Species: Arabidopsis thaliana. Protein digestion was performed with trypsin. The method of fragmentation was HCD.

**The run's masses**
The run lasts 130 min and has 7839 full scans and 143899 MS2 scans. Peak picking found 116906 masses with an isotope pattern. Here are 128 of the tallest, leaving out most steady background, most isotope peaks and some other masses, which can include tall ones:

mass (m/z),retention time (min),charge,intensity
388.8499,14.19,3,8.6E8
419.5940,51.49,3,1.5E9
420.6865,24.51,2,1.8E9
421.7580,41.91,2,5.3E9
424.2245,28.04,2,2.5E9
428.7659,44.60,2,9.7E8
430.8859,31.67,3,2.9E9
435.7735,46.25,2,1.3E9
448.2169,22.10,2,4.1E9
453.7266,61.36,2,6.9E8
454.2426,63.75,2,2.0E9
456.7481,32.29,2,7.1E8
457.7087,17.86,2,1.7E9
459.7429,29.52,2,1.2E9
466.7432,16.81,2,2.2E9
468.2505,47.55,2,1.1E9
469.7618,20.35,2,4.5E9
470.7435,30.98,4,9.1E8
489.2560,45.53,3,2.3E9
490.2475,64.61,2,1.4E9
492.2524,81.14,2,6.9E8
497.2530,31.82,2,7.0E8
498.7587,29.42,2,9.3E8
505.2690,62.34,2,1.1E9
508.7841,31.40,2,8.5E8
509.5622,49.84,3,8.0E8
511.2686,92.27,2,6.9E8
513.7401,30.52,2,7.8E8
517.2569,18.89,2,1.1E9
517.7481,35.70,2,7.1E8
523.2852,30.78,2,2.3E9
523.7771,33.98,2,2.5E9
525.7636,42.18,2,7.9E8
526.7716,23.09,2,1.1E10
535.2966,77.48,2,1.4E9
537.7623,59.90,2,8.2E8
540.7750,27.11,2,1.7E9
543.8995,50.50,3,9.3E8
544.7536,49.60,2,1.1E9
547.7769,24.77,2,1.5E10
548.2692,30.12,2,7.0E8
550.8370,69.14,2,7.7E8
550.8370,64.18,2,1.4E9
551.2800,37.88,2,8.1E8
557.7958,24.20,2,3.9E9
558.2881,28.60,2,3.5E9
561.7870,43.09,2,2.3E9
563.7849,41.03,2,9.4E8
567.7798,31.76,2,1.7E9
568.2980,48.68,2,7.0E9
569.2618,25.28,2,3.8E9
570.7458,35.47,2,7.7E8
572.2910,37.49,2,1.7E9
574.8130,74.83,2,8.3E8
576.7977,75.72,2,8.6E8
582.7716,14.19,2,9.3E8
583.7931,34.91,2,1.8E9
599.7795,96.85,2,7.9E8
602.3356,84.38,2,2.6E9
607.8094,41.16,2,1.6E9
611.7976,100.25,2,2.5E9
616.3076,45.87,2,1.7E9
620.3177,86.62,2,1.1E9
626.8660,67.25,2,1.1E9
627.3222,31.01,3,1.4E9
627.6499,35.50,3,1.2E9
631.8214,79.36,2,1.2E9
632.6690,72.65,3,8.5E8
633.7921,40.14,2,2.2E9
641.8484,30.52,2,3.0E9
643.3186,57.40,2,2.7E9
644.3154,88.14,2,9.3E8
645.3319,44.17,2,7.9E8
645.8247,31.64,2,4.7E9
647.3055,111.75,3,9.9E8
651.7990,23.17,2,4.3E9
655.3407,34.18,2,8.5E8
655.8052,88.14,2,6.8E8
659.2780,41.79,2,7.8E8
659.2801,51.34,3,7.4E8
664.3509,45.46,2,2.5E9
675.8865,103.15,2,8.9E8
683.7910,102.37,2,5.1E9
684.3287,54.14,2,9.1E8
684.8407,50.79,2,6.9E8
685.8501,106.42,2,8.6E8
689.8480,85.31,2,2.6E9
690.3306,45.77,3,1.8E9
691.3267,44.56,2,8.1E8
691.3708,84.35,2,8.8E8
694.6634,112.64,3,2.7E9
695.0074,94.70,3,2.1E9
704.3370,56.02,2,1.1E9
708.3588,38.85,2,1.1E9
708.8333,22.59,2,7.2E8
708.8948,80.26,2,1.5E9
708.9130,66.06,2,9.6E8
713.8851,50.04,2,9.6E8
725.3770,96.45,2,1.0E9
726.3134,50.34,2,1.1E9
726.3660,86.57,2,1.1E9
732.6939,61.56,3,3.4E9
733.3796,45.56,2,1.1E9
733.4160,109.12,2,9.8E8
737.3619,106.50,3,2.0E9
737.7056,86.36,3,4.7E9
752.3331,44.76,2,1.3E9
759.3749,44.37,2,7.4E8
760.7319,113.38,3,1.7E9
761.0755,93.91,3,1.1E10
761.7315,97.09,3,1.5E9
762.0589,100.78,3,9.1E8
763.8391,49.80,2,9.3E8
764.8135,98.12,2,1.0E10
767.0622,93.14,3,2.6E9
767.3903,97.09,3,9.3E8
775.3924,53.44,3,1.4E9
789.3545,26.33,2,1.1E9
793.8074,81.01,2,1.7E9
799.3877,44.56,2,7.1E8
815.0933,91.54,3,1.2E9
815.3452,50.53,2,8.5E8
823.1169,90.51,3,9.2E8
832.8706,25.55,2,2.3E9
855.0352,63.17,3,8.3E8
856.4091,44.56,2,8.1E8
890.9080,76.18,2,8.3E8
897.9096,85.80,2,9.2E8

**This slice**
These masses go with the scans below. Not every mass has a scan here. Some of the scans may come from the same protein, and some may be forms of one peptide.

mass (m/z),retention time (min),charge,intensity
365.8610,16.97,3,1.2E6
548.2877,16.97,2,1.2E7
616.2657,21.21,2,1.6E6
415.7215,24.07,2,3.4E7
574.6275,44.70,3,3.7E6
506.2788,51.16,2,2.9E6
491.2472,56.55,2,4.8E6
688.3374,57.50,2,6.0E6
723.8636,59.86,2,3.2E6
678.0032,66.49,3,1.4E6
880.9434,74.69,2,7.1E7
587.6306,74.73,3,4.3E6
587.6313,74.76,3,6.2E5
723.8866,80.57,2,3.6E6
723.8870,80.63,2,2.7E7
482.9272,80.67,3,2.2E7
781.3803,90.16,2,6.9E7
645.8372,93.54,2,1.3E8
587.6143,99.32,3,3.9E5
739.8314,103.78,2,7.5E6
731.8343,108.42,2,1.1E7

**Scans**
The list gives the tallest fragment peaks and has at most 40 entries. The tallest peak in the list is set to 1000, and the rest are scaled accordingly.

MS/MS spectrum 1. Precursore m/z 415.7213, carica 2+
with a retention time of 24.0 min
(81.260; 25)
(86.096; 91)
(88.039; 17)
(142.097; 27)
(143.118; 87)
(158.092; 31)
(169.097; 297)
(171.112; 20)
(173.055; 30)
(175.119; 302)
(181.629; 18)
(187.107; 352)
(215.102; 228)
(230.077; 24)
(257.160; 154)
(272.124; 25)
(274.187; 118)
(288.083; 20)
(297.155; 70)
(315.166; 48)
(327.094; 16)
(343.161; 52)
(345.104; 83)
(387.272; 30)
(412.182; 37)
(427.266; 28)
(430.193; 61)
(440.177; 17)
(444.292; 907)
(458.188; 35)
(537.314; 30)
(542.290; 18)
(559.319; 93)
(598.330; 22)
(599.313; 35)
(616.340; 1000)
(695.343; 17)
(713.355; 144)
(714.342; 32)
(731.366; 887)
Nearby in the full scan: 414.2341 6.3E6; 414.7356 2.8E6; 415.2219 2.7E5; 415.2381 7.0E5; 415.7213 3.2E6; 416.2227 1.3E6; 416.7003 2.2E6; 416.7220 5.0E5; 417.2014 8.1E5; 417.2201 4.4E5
Annotation:
m/z 86.096: imm. L/I
m/z 88.039: imm. D
m/z 143.118: GI-CO internal
m/z 158.092: y1-NH3
m/z 171.112: GI internal
m/z 173.055: DG internal
m/z 175.119: y1
m/z 187.107: a2
m/z 215.102: b2
m/z 230.077: GDG internal
m/z 257.160: y2-NH3
m/z 272.124: b3
m/z 274.187: y2
m/z 288.083: DGD internal
m/z 343.161: GDGI internal
m/z 345.104: DGDG internal
m/z 387.272: y3
m/z 427.266: y4-NH3
m/z 444.292: y4
m/z 542.290: y5-NH3
m/z 559.319: y5
m/z 598.330: y6-H2O
m/z 599.313: y6-NH3
m/z 616.340: y6
m/z 713.355: y7-H2O
m/z 714.342: y7-NH3
m/z 731.366: y7
First choice: VDGDGIVR (almost certain)
Source protein: Photosystem II CP47 reaction center protein (psbB, P56777)

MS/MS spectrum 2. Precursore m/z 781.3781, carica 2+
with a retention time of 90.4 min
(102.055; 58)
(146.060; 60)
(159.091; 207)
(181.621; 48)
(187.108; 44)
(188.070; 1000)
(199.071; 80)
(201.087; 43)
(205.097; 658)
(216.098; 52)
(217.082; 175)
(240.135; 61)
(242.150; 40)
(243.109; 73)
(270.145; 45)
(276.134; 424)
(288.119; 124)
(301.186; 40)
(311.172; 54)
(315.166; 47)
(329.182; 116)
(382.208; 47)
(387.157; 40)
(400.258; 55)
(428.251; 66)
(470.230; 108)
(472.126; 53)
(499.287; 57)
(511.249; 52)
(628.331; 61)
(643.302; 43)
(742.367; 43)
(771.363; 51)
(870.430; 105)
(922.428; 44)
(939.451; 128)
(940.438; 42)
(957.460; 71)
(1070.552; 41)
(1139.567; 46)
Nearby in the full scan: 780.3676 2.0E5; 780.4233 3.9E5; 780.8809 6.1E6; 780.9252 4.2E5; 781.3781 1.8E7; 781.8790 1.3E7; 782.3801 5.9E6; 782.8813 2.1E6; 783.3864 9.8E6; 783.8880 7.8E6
Annotation:
m/z 102.055: imm. E
m/z 159.091: imm. W
m/z 187.108: b2
m/z 199.071: SE-H2O internal
m/z 201.087: AE internal
m/z 205.097: y1
m/z 216.098: QS internal
m/z 217.082: SE internal
m/z 240.135: b3-H2O
m/z 242.150: AGL internal
m/z 243.109: NQ internal
m/z 276.134: y2
m/z 288.119: SEA internal
m/z 311.172: QSL-H2O internal
m/z 315.166: b4
m/z 329.182: QSL internal
m/z 400.258: a5
m/z 428.251: b5
m/z 499.287: b6
m/z 628.331: b7
m/z 742.367: b8
m/z 870.430: b9
m/z 939.451: b10-H2O
m/z 940.438: b10-NH3
m/z 957.460: b10
m/z 1070.552: b11
m/z 1139.567: b12-H2O
First choice: VSAGLAENQSLSEAW (almost certain)
Source protein: Photosystem II CP47 reaction center protein (psbB, P56777)

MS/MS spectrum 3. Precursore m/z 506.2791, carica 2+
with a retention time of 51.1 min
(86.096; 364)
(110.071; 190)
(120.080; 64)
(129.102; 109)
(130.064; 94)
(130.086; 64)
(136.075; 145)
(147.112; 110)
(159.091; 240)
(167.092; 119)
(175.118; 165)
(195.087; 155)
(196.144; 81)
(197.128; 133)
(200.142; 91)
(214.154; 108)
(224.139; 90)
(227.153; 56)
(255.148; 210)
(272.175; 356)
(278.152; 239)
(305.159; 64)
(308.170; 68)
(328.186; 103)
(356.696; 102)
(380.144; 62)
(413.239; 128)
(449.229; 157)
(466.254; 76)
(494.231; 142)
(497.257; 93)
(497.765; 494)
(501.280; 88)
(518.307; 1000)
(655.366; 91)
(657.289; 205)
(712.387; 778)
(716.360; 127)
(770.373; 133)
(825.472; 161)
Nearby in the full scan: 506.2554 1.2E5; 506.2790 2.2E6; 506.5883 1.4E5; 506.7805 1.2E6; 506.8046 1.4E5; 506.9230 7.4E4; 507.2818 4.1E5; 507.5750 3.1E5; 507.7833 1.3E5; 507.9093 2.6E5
Annotation:
m/z 86.096: imm. L/I
m/z 110.071: imm. H
m/z 120.080: imm. F
m/z 159.091: imm. W
m/z 167.092: GH-CO internal
m/z 175.118: y1
m/z 195.087: GH internal
m/z 197.128: PV internal
m/z 272.175: a2
m/z 305.159: y2-NH3
m/z 308.170: LGH internal
m/z 328.186: y5²⁺
m/z 356.696: y6²⁺
m/z 413.239: y7²⁺
m/z 497.765: precursor-NH3²⁺
m/z 501.280: y4-NH3
m/z 518.307: y4
m/z 655.366: y5
m/z 712.387: y6
m/z 825.472: y7
First choice: WLGHPVFR (almost certain)
Source protein: Photosystem II CP47 reaction center protein (psbB, P56777)

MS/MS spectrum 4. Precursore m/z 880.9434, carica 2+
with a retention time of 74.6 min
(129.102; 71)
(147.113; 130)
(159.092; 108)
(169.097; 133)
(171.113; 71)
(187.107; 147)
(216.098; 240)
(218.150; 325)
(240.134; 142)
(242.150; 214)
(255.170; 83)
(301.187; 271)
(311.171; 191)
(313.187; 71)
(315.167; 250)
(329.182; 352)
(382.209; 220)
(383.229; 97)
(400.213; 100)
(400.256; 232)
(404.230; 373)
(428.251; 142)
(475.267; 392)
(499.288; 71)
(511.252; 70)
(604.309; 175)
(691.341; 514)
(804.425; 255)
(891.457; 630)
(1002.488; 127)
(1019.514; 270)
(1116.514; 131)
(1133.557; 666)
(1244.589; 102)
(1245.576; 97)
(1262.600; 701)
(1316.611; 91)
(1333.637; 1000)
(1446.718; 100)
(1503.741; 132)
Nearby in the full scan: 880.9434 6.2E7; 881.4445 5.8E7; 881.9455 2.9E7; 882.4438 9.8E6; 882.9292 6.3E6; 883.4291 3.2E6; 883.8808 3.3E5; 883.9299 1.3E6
Against scan 2, the neutral mass is about 199.13 Da heavier. Recurring here: that scan's b2, b4, b5 and b6. Shifted by that mass: that scan's y1 to 404.230 (y3 here), y2 to 475.267 (y4 here).
Annotation:
m/z 129.102: y1-H2O
m/z 147.113: y1
m/z 159.092: imm. W
m/z 169.097: b2-H2O
m/z 171.113: GL internal
m/z 187.107: b2
m/z 216.098: QS internal
m/z 218.150: y2
m/z 240.134: b3-H2O
m/z 242.150: AGL internal
m/z 311.171: QSL-H2O internal
m/z 313.187: AGLA internal
m/z 315.167: b4
m/z 329.182: QSL internal
m/z 400.256: a5
m/z 404.230: y3
m/z 428.251: b5
m/z 475.267: y4
m/z 499.288: b6
m/z 604.309: y5
m/z 691.341: y6
m/z 804.425: y7
m/z 891.457: y8
m/z 1002.488: y9-NH3
m/z 1019.514: y9
m/z 1133.557: y10
m/z 1244.589: y11-H2O
m/z 1245.576: y11-NH3
m/z 1262.600: y11
m/z 1316.611: y12-NH3
m/z 1333.637: y12
m/z 1446.718: y13
m/z 1503.741: y14
First choice: VSAGLAENQSLSEAWAK (almost certain)
Source protein: Photosystem II CP47 reaction center protein (psbB, P56777)

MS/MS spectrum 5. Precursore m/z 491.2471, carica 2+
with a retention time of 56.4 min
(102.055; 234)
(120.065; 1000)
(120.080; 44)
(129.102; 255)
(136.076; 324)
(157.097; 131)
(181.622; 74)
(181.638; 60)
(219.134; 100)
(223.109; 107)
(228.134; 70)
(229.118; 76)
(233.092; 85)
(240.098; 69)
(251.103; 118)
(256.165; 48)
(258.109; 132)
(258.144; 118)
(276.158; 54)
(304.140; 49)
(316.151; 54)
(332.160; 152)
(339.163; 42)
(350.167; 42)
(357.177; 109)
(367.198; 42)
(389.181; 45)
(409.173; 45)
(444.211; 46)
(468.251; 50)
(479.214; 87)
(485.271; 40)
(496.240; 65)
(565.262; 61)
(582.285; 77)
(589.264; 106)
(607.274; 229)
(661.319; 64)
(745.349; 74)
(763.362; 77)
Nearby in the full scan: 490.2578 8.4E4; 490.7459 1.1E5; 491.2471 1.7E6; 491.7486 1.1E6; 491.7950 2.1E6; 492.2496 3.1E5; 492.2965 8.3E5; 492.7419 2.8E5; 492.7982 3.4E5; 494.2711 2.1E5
Annotation:
m/z 102.055: y1-H2O
m/z 120.065: y1
m/z 129.102: VG-CO internal
m/z 136.076: imm. Y
m/z 157.097: VG internal
m/z 219.134: y2
m/z 223.109: a2
m/z 228.134: QV internal
m/z 229.118: VE internal
m/z 233.092: b2-H2O
m/z 240.098: EQ-H2O internal
m/z 251.103: b2
m/z 256.165: VGV internal
m/z 258.109: EQ internal
m/z 258.144: y3-H2O
m/z 276.158: y3
m/z 316.151: SVE internal
m/z 332.160: b3-H2O
m/z 350.167: b3
m/z 357.177: VEQ internal
m/z 444.211: SVEQ internal
m/z 479.214: b4
m/z 485.271: y5-H2O
m/z 589.264: b5-H2O
m/z 607.274: b5
m/z 745.349: b7-H2O
m/z 763.362: b7
First choice: YSVEQVGVT (almost certain)
Source protein: Photosystem II CP47 reaction center protein (psbB, P56777)

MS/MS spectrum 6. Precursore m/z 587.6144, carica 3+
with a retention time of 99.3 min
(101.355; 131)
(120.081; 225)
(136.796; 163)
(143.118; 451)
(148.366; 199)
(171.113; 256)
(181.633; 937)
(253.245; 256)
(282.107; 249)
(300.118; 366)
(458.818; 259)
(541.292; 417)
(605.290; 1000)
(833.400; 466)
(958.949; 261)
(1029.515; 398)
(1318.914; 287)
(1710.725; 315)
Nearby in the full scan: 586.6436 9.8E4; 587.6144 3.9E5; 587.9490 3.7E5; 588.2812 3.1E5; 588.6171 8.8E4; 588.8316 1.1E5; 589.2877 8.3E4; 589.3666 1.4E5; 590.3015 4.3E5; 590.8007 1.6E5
Annotation:
m/z 120.081: imm. F
m/z 143.118: a2
m/z 171.113: b2
m/z 282.107: DPS-H2O internal
m/z 300.118: DPS internal
m/z 541.292: y4-CH4SO
m/z 605.290: y4
m/z 833.400: y6
m/z 1029.515: y8
First choice: AVFDPSDPVLDPM[Oxidation]WR (more likely than not) or AVFDPSDPVLDPMW[Oxidation]R (less likely)
Same sequence; the site is what is uncertain.
Source protein: Photosystem II CP47 reaction center protein (psbB, P56777)

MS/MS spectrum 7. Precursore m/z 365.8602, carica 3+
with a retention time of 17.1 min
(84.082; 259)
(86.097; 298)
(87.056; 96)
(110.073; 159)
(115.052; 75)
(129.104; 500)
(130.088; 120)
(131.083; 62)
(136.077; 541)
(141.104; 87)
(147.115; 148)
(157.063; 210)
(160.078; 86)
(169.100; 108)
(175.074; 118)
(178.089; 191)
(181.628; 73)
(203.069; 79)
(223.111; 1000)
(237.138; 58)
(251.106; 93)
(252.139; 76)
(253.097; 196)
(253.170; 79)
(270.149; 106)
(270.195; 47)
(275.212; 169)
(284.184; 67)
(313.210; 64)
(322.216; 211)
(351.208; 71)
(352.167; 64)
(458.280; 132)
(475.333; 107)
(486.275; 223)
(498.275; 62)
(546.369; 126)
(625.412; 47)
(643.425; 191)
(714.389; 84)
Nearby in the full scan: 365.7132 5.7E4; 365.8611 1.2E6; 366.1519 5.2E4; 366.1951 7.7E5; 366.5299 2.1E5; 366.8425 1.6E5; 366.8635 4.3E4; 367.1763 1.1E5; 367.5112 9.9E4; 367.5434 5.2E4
Annotation:
m/z 84.082: imm. K-NH3
m/z 129.104: y1-H2O
m/z 130.088: y1-NH3
m/z 136.077: imm. Y
m/z 141.104: PA-CO internal
m/z 147.115: y1
m/z 169.100: PA internal
m/z 175.074: SD-CO internal
m/z 203.069: SD internal
m/z 223.111: a2
m/z 251.106: b2
m/z 252.139: PAT-H2O internal
m/z 270.149: PAT internal
m/z 275.212: y2
m/z 313.210: y6-H2O²⁺
m/z 322.216: y6²⁺
m/z 475.333: y4
m/z 546.369: y5
m/z 625.412: y6-H2O
m/z 643.425: y6
First choice: SYSDPATVKK (almost certain)
Source protein: Photosystem II CP47 reaction center protein (psbB, P56777)

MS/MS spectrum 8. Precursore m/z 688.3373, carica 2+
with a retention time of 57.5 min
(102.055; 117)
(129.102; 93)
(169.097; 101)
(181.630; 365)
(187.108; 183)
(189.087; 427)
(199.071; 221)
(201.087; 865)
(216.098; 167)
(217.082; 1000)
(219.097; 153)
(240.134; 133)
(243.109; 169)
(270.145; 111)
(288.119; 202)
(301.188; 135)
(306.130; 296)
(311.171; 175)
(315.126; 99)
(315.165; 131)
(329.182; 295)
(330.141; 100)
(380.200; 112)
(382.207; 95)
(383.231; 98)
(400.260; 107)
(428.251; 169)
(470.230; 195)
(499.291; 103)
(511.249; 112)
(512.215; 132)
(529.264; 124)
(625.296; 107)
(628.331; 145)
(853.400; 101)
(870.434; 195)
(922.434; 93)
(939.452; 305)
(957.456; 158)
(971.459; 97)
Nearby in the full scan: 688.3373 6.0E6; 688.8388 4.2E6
Compared with scan 2, the neutral mass is about 186.08 Da lighter. The peaks in common include that scan's b2, b4, b5, b6, b7, b9 and b10.
Annotation:
m/z 102.055: imm. E
m/z 169.097: b2-H2O
m/z 187.108: b2
m/z 189.087: SE-CO internal
m/z 199.071: SE-H2O internal
m/z 201.087: y2-H2O
m/z 216.098: QS internal
m/z 217.082: SE internal
m/z 219.097: y2
m/z 240.134: b3-H2O
m/z 243.109: NQ internal
m/z 288.119: y3-H2O
m/z 306.130: y3
m/z 311.171: QSL-H2O internal
m/z 315.165: b4
m/z 329.182: QSL internal
m/z 330.141: NQS internal
m/z 428.251: b5
m/z 499.291: b6
m/z 628.331: b7
m/z 853.400: b9-NH3
m/z 870.434: b9
m/z 939.452: b10-H2O
m/z 957.456: b10
First choice: VSAGLAENQSLSEA (almost certain)
Source protein: Photosystem II CP47 reaction center protein (psbB, P56777)

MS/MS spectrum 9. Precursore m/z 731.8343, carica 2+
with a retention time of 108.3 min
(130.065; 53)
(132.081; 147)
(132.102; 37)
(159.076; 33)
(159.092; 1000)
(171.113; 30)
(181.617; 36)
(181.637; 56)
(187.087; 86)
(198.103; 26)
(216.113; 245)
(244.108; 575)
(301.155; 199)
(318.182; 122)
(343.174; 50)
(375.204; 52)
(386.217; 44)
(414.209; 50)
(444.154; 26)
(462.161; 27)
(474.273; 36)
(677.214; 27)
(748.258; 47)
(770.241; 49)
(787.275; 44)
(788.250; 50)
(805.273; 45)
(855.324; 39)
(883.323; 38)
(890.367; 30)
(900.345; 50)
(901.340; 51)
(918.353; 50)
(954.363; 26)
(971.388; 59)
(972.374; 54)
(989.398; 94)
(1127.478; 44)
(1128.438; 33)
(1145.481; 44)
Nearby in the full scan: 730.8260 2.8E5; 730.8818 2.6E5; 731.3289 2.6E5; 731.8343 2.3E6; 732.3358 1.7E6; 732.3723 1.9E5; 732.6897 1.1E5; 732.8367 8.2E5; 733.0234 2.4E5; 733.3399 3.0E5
Annotation:
m/z 132.102: y1
m/z 159.092: imm. W
m/z 171.113: GI internal
m/z 216.113: GW-CO internal
m/z 244.108: GW internal
m/z 318.182: y2
m/z 343.174: VGW internal
m/z 375.204: y3
m/z 444.154: b5-H2O
m/z 462.161: b5
m/z 474.273: y4
m/z 748.258: b8
m/z 787.275: b9-H2O
m/z 788.250: b9-NH3
m/z 805.273: b9
m/z 890.367: a10
m/z 900.345: b10-H2O
m/z 901.340: b10-NH3
m/z 918.353: b10
m/z 971.388: b11-H2O
m/z 972.374: b11-NH3
m/z 989.398: b11
m/z 1127.478: b13-H2O
m/z 1145.481: b13
First choice: AGSMDNGDGIAVGWL (almost certain)
Source protein: Photosystem II CP47 reaction center protein (psbB, P56777)

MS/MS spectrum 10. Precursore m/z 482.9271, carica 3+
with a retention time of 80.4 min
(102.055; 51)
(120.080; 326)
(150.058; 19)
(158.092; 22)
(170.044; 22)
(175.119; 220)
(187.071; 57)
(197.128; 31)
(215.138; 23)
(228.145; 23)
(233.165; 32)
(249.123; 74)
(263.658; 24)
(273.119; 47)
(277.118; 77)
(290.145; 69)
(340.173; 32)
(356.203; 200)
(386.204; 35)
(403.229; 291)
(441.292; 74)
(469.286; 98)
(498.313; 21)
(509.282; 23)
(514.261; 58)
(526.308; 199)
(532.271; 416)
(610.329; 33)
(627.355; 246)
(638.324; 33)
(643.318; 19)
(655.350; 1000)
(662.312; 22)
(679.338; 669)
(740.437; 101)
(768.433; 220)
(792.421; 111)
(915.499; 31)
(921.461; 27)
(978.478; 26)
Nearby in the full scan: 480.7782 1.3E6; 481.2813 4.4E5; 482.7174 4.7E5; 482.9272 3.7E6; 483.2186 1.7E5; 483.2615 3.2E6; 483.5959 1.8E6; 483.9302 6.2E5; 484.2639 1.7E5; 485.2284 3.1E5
Annotation:
m/z 102.055: imm. E
m/z 120.080: imm. F
m/z 158.092: y1-NH3
m/z 175.119: y1
m/z 187.071: GE internal
m/z 228.145: b2
m/z 249.123: FE-CO internal
m/z 263.658: b5²⁺
m/z 273.119: y2-NH3
m/z 277.118: FE internal
m/z 290.145: y2
m/z 340.173: y5²⁺
m/z 356.203: b3
m/z 386.204: y3-NH3
m/z 403.229: y3
m/z 441.292: a4
m/z 469.286: b4
m/z 498.313: a5
m/z 509.282: b5-NH3
m/z 514.261: y4-H2O
m/z 526.308: b5
m/z 532.271: y4
m/z 627.355: a6
m/z 638.324: b6-NH3
m/z 655.350: b6
m/z 662.312: y5-NH3
m/z 679.338: y5
m/z 740.437: a7
m/z 768.433: b7
m/z 792.421: y6
m/z 915.499: b8
m/z 921.461: y7
m/z 978.478: y8
First choice: RAQLGEIFELDR (almost certain)
Source protein: Photosystem II CP47 reaction center protein (psbB, P56777)

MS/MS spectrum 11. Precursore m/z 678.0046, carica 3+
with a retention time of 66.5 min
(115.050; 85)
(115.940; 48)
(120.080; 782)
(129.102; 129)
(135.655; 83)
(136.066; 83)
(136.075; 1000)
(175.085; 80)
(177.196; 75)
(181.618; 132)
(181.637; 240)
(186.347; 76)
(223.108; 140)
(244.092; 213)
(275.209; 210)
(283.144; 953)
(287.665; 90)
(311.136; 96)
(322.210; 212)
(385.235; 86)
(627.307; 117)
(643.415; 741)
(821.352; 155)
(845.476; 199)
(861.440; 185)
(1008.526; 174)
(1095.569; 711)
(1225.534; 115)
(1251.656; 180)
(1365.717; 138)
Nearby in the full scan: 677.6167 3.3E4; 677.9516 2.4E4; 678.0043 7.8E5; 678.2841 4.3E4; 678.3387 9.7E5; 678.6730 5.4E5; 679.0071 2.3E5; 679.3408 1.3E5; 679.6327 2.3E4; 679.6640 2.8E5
Compared with scan 7, the neutral mass is about 936.43 Da heavier. The peaks in common include scan 7's y2, y6 and y6²⁺.
Annotation:
m/z 115.050: GG internal
m/z 120.080: imm. F
m/z 129.102: y1-H2O
m/z 136.075: imm. Y
m/z 244.092: GGE internal
m/z 275.209: y2
m/z 283.144: a2
m/z 311.136: b2
m/z 322.210: y6²⁺
m/z 643.415: y6
m/z 821.352: b8-NH3
m/z 845.476: y8
m/z 861.440: y17²⁺
m/z 1008.526: y9
m/z 1095.569: y10
m/z 1251.656: y12
m/z 1365.717: y13
First choice: FYGGELNGVSYSDPATVKK (highly likely)
Source protein: Photosystem II CP47 reaction center protein (psbB, P56777)

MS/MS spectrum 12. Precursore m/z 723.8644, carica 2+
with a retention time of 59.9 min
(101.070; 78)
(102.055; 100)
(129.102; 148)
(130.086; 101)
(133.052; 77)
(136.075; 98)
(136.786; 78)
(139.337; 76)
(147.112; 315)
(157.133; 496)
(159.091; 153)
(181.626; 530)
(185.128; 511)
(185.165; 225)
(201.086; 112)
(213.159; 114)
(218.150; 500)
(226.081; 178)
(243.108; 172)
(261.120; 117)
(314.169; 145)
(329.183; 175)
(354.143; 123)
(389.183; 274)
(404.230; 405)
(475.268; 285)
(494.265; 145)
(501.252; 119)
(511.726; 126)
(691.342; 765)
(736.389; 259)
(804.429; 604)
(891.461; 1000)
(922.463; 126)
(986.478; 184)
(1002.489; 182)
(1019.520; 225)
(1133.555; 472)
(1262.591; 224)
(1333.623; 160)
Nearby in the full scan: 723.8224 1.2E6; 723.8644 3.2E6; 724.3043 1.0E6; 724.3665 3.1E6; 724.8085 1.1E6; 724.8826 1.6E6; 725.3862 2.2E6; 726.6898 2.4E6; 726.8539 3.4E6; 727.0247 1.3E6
Relative to scan 4, the neutral mass is about 314.16 Da lighter. Shared peaks include scan 4's y4, y6, y7, y8, y9, y10, y11 and y12. Shifted by that mass: that scan's b6 to 185.128 (b2 here).
Annotation:
m/z 101.070: imm. Q
m/z 102.055: imm. E
m/z 129.102: y1-H2O
m/z 130.086: y1-NH3
m/z 147.112: y1
m/z 157.133: a2
m/z 159.091: imm. W
m/z 185.128: b2
m/z 201.086: AE internal
m/z 218.150: y2
m/z 243.108: NQ internal
m/z 314.169: b3
m/z 329.183: QSL internal
m/z 404.230: y3
m/z 475.268: y4
m/z 501.252: y9-H2O²⁺
m/z 691.342: y6
m/z 804.429: y7
m/z 891.461: y8
m/z 1002.489: y9-NH3
m/z 1019.520: y9
m/z 1133.555: y10
m/z 1262.591: y11
m/z 1333.623: y12
First choice: LAENQSLSEAWAK (almost certain)
Source protein: Photosystem II CP47 reaction center protein (psbB, P56777)

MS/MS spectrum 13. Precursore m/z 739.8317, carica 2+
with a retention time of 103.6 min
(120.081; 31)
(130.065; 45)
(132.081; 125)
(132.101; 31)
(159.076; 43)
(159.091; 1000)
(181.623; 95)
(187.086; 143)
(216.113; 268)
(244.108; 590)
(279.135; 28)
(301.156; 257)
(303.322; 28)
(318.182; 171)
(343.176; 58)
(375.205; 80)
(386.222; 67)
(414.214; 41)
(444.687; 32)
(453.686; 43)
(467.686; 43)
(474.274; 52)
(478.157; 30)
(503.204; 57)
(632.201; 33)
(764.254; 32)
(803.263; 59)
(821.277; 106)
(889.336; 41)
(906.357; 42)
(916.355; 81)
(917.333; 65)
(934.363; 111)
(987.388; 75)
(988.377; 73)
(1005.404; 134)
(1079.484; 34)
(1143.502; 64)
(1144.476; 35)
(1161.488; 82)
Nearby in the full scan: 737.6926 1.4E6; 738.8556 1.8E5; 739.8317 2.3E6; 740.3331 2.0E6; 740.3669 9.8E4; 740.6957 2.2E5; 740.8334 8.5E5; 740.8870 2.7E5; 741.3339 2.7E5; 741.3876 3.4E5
Compared with scan 9, the neutral mass is about 15.99 Da heavier. Shared peaks include that scan's y1, y2, y3 and y4. Moved by the same mass: that scan's b5 to 478.157, b8 to 764.254, b9 to 821.277, b10 to 934.363, b11 to 1005.404.
Annotation:
m/z 132.101: y1
m/z 159.091: imm. W
m/z 216.113: GW-CO internal
m/z 244.108: GW internal
m/z 318.182: y2
m/z 343.176: VGW internal
m/z 375.205: y3
m/z 414.214: AVGW internal
m/z 474.274: y4
m/z 478.157: b5
m/z 632.201: b7-NH3
m/z 764.254: b8
m/z 803.263: b9-H2O
m/z 821.277: b9
m/z 916.355: b10-H2O
m/z 917.333: b10-NH3
m/z 934.363: b10
m/z 987.388: b11-H2O
m/z 988.377: b11-NH3
m/z 1005.404: b11
m/z 1161.488: b13
First choice: AGSM[Oxidation]DNGDGIAVGWL (almost certain)
Source protein: Photosystem II CP47 reaction center protein (psbB, P56777)

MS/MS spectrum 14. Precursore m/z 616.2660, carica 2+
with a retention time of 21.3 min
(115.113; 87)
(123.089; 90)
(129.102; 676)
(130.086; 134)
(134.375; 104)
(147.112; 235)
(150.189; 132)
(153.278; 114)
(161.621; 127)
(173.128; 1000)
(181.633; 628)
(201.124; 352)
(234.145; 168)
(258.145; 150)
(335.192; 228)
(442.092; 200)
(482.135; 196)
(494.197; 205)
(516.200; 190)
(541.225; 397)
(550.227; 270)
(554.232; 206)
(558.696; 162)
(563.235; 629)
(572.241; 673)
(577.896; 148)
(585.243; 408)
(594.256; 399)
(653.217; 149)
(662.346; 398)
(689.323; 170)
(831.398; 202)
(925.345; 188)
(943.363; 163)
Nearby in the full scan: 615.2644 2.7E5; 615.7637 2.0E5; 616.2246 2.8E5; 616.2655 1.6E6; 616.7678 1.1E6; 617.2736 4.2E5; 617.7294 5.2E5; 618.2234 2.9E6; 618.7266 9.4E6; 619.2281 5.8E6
Annotation: none made
First choice: no confident match

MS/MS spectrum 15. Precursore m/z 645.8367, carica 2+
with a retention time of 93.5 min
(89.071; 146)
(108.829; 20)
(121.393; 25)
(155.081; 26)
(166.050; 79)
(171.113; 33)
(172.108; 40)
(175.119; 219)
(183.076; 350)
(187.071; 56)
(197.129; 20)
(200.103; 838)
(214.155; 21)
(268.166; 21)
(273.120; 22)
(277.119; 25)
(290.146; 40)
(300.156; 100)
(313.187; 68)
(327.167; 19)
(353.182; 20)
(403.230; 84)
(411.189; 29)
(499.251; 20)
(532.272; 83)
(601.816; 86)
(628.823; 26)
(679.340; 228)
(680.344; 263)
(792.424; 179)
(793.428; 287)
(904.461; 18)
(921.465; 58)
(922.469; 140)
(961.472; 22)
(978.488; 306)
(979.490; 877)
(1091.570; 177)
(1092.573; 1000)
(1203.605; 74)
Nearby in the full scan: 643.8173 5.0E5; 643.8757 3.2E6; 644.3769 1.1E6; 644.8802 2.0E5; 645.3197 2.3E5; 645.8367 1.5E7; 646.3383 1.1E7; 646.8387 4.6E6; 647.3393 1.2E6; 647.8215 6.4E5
Compared with scan 10, this peptide measures about 156.10 Da lighter. Shared peaks include that scan's y1, y2, y3, y4, y5, y6, y7 and y8. Shifted by that mass: that scan's b3 to 200.103 (b2 here), b4 to 313.187 (b3 here), b6 to 499.251 (b5 here).
Annotation:
m/z 171.113: LG internal
m/z 172.108: a2
m/z 175.119: y1
m/z 183.076: b2-NH3
m/z 187.071: GE internal
m/z 200.103: b2
m/z 273.120: y2-NH3
m/z 277.119: FE internal
m/z 290.146: y2
m/z 300.156: LGE internal
m/z 313.187: b3
m/z 353.182: b4-NH3
m/z 403.230: y3
m/z 499.251: b5
m/z 532.272: y4
m/z 679.340: y5
m/z 792.424: y6
m/z 921.465: y7
m/z 978.488: y8
m/z 1091.570: y9
First choice: AQLGEIFELDR (almost certain)
Source protein: Photosystem II CP47 reaction center protein (psbB, P56777)

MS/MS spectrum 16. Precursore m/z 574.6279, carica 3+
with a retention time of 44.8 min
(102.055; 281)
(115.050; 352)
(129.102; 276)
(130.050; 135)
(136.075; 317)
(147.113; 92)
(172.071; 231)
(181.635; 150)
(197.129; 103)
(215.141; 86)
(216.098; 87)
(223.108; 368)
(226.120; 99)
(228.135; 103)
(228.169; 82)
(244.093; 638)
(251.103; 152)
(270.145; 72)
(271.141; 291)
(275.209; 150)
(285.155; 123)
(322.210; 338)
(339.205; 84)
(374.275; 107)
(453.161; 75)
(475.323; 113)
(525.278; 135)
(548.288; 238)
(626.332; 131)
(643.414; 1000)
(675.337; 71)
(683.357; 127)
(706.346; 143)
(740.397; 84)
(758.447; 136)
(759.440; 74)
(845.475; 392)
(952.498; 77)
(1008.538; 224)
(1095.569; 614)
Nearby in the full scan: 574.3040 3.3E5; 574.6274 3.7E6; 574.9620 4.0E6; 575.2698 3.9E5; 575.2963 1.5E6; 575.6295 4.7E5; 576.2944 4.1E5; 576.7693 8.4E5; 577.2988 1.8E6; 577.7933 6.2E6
Compared with scan 11, the neutral mass is about 310.13 Da lighter. The peaks in common include that scan's y2, y6, y6²⁺, y8, y9 and y10.
Annotation:
m/z 102.055: imm. E
m/z 115.050: b2
m/z 129.102: y1-H2O
m/z 136.075: imm. Y
m/z 147.113: y1
m/z 172.071: NG internal
m/z 216.098: a3
m/z 223.108: SY-CO internal
m/z 228.135: LN internal
m/z 228.169: VK internal
m/z 244.093: b3
m/z 251.103: SY internal
m/z 270.145: PAT internal
m/z 271.141: NGV internal
m/z 275.209: y2
m/z 285.155: LNG internal
m/z 322.210: y6²⁺
m/z 374.275: y3
m/z 453.161: SYSD internal
m/z 475.323: y4
m/z 548.288: y10²⁺
m/z 626.332: y12²⁺
m/z 643.414: y6
m/z 683.357: y13²⁺
m/z 758.447: y7
m/z 845.475: y8
m/z 1008.538: y9
m/z 1095.569: y10
First choice: GGELNGVSYSDPATVKK (almost certain)
Source protein: Photosystem II CP47 reaction center protein (psbB, P56777)

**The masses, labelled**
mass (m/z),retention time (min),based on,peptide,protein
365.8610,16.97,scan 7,SYSDPATVKK,psbB
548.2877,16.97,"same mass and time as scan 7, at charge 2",SYSDPATVKK,psbB
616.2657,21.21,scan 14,no label,-
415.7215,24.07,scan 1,VDGDGIVR,psbB
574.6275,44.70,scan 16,GGELNGVSYSDPATVKK,psbB
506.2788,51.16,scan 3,WLGHPVFR,psbB
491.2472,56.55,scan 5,YSVEQVGVT,psbB
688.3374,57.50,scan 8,VSAGLAENQSLSEA,psbB
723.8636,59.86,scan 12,LAENQSLSEAWAK,psbB
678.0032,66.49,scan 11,FYGGELNGVSYSDPATVKK,psbB
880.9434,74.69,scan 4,VSAGLAENQSLSEAWAK,psbB
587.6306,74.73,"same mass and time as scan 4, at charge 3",VSAGLAENQSLSEAWAK,psbB
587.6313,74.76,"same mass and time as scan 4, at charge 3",VSAGLAENQSLSEAWAK,psbB
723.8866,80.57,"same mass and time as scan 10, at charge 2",RAQLGEIFELDR,psbB
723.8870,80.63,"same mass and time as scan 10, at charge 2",RAQLGEIFELDR,psbB
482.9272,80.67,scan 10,RAQLGEIFELDR,psbB
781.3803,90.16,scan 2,VSAGLAENQSLSEAW,psbB
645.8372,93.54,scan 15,AQLGEIFELDR,psbB
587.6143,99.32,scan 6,AVFDPSDPVLDPM[Oxidation]WR (site uncertain),psbB
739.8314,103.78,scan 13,AGSM[Oxidation]DNGDGIAVGWL,psbB
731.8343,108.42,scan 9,AGSMDNGDGIAVGWL,psbB

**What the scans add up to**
- Scans 1, 2, 3, 4, 5, 6, 7, 8, 9, 10, 11, 12, 13, 15 and 16: 14 peptides of Photosystem II CP47 reaction center protein (psbB, P56777). These scans cover residues 43-57, 288-304, 327-347, 371-378, 390-398, 401-419 and 423-434 of its 508 residues.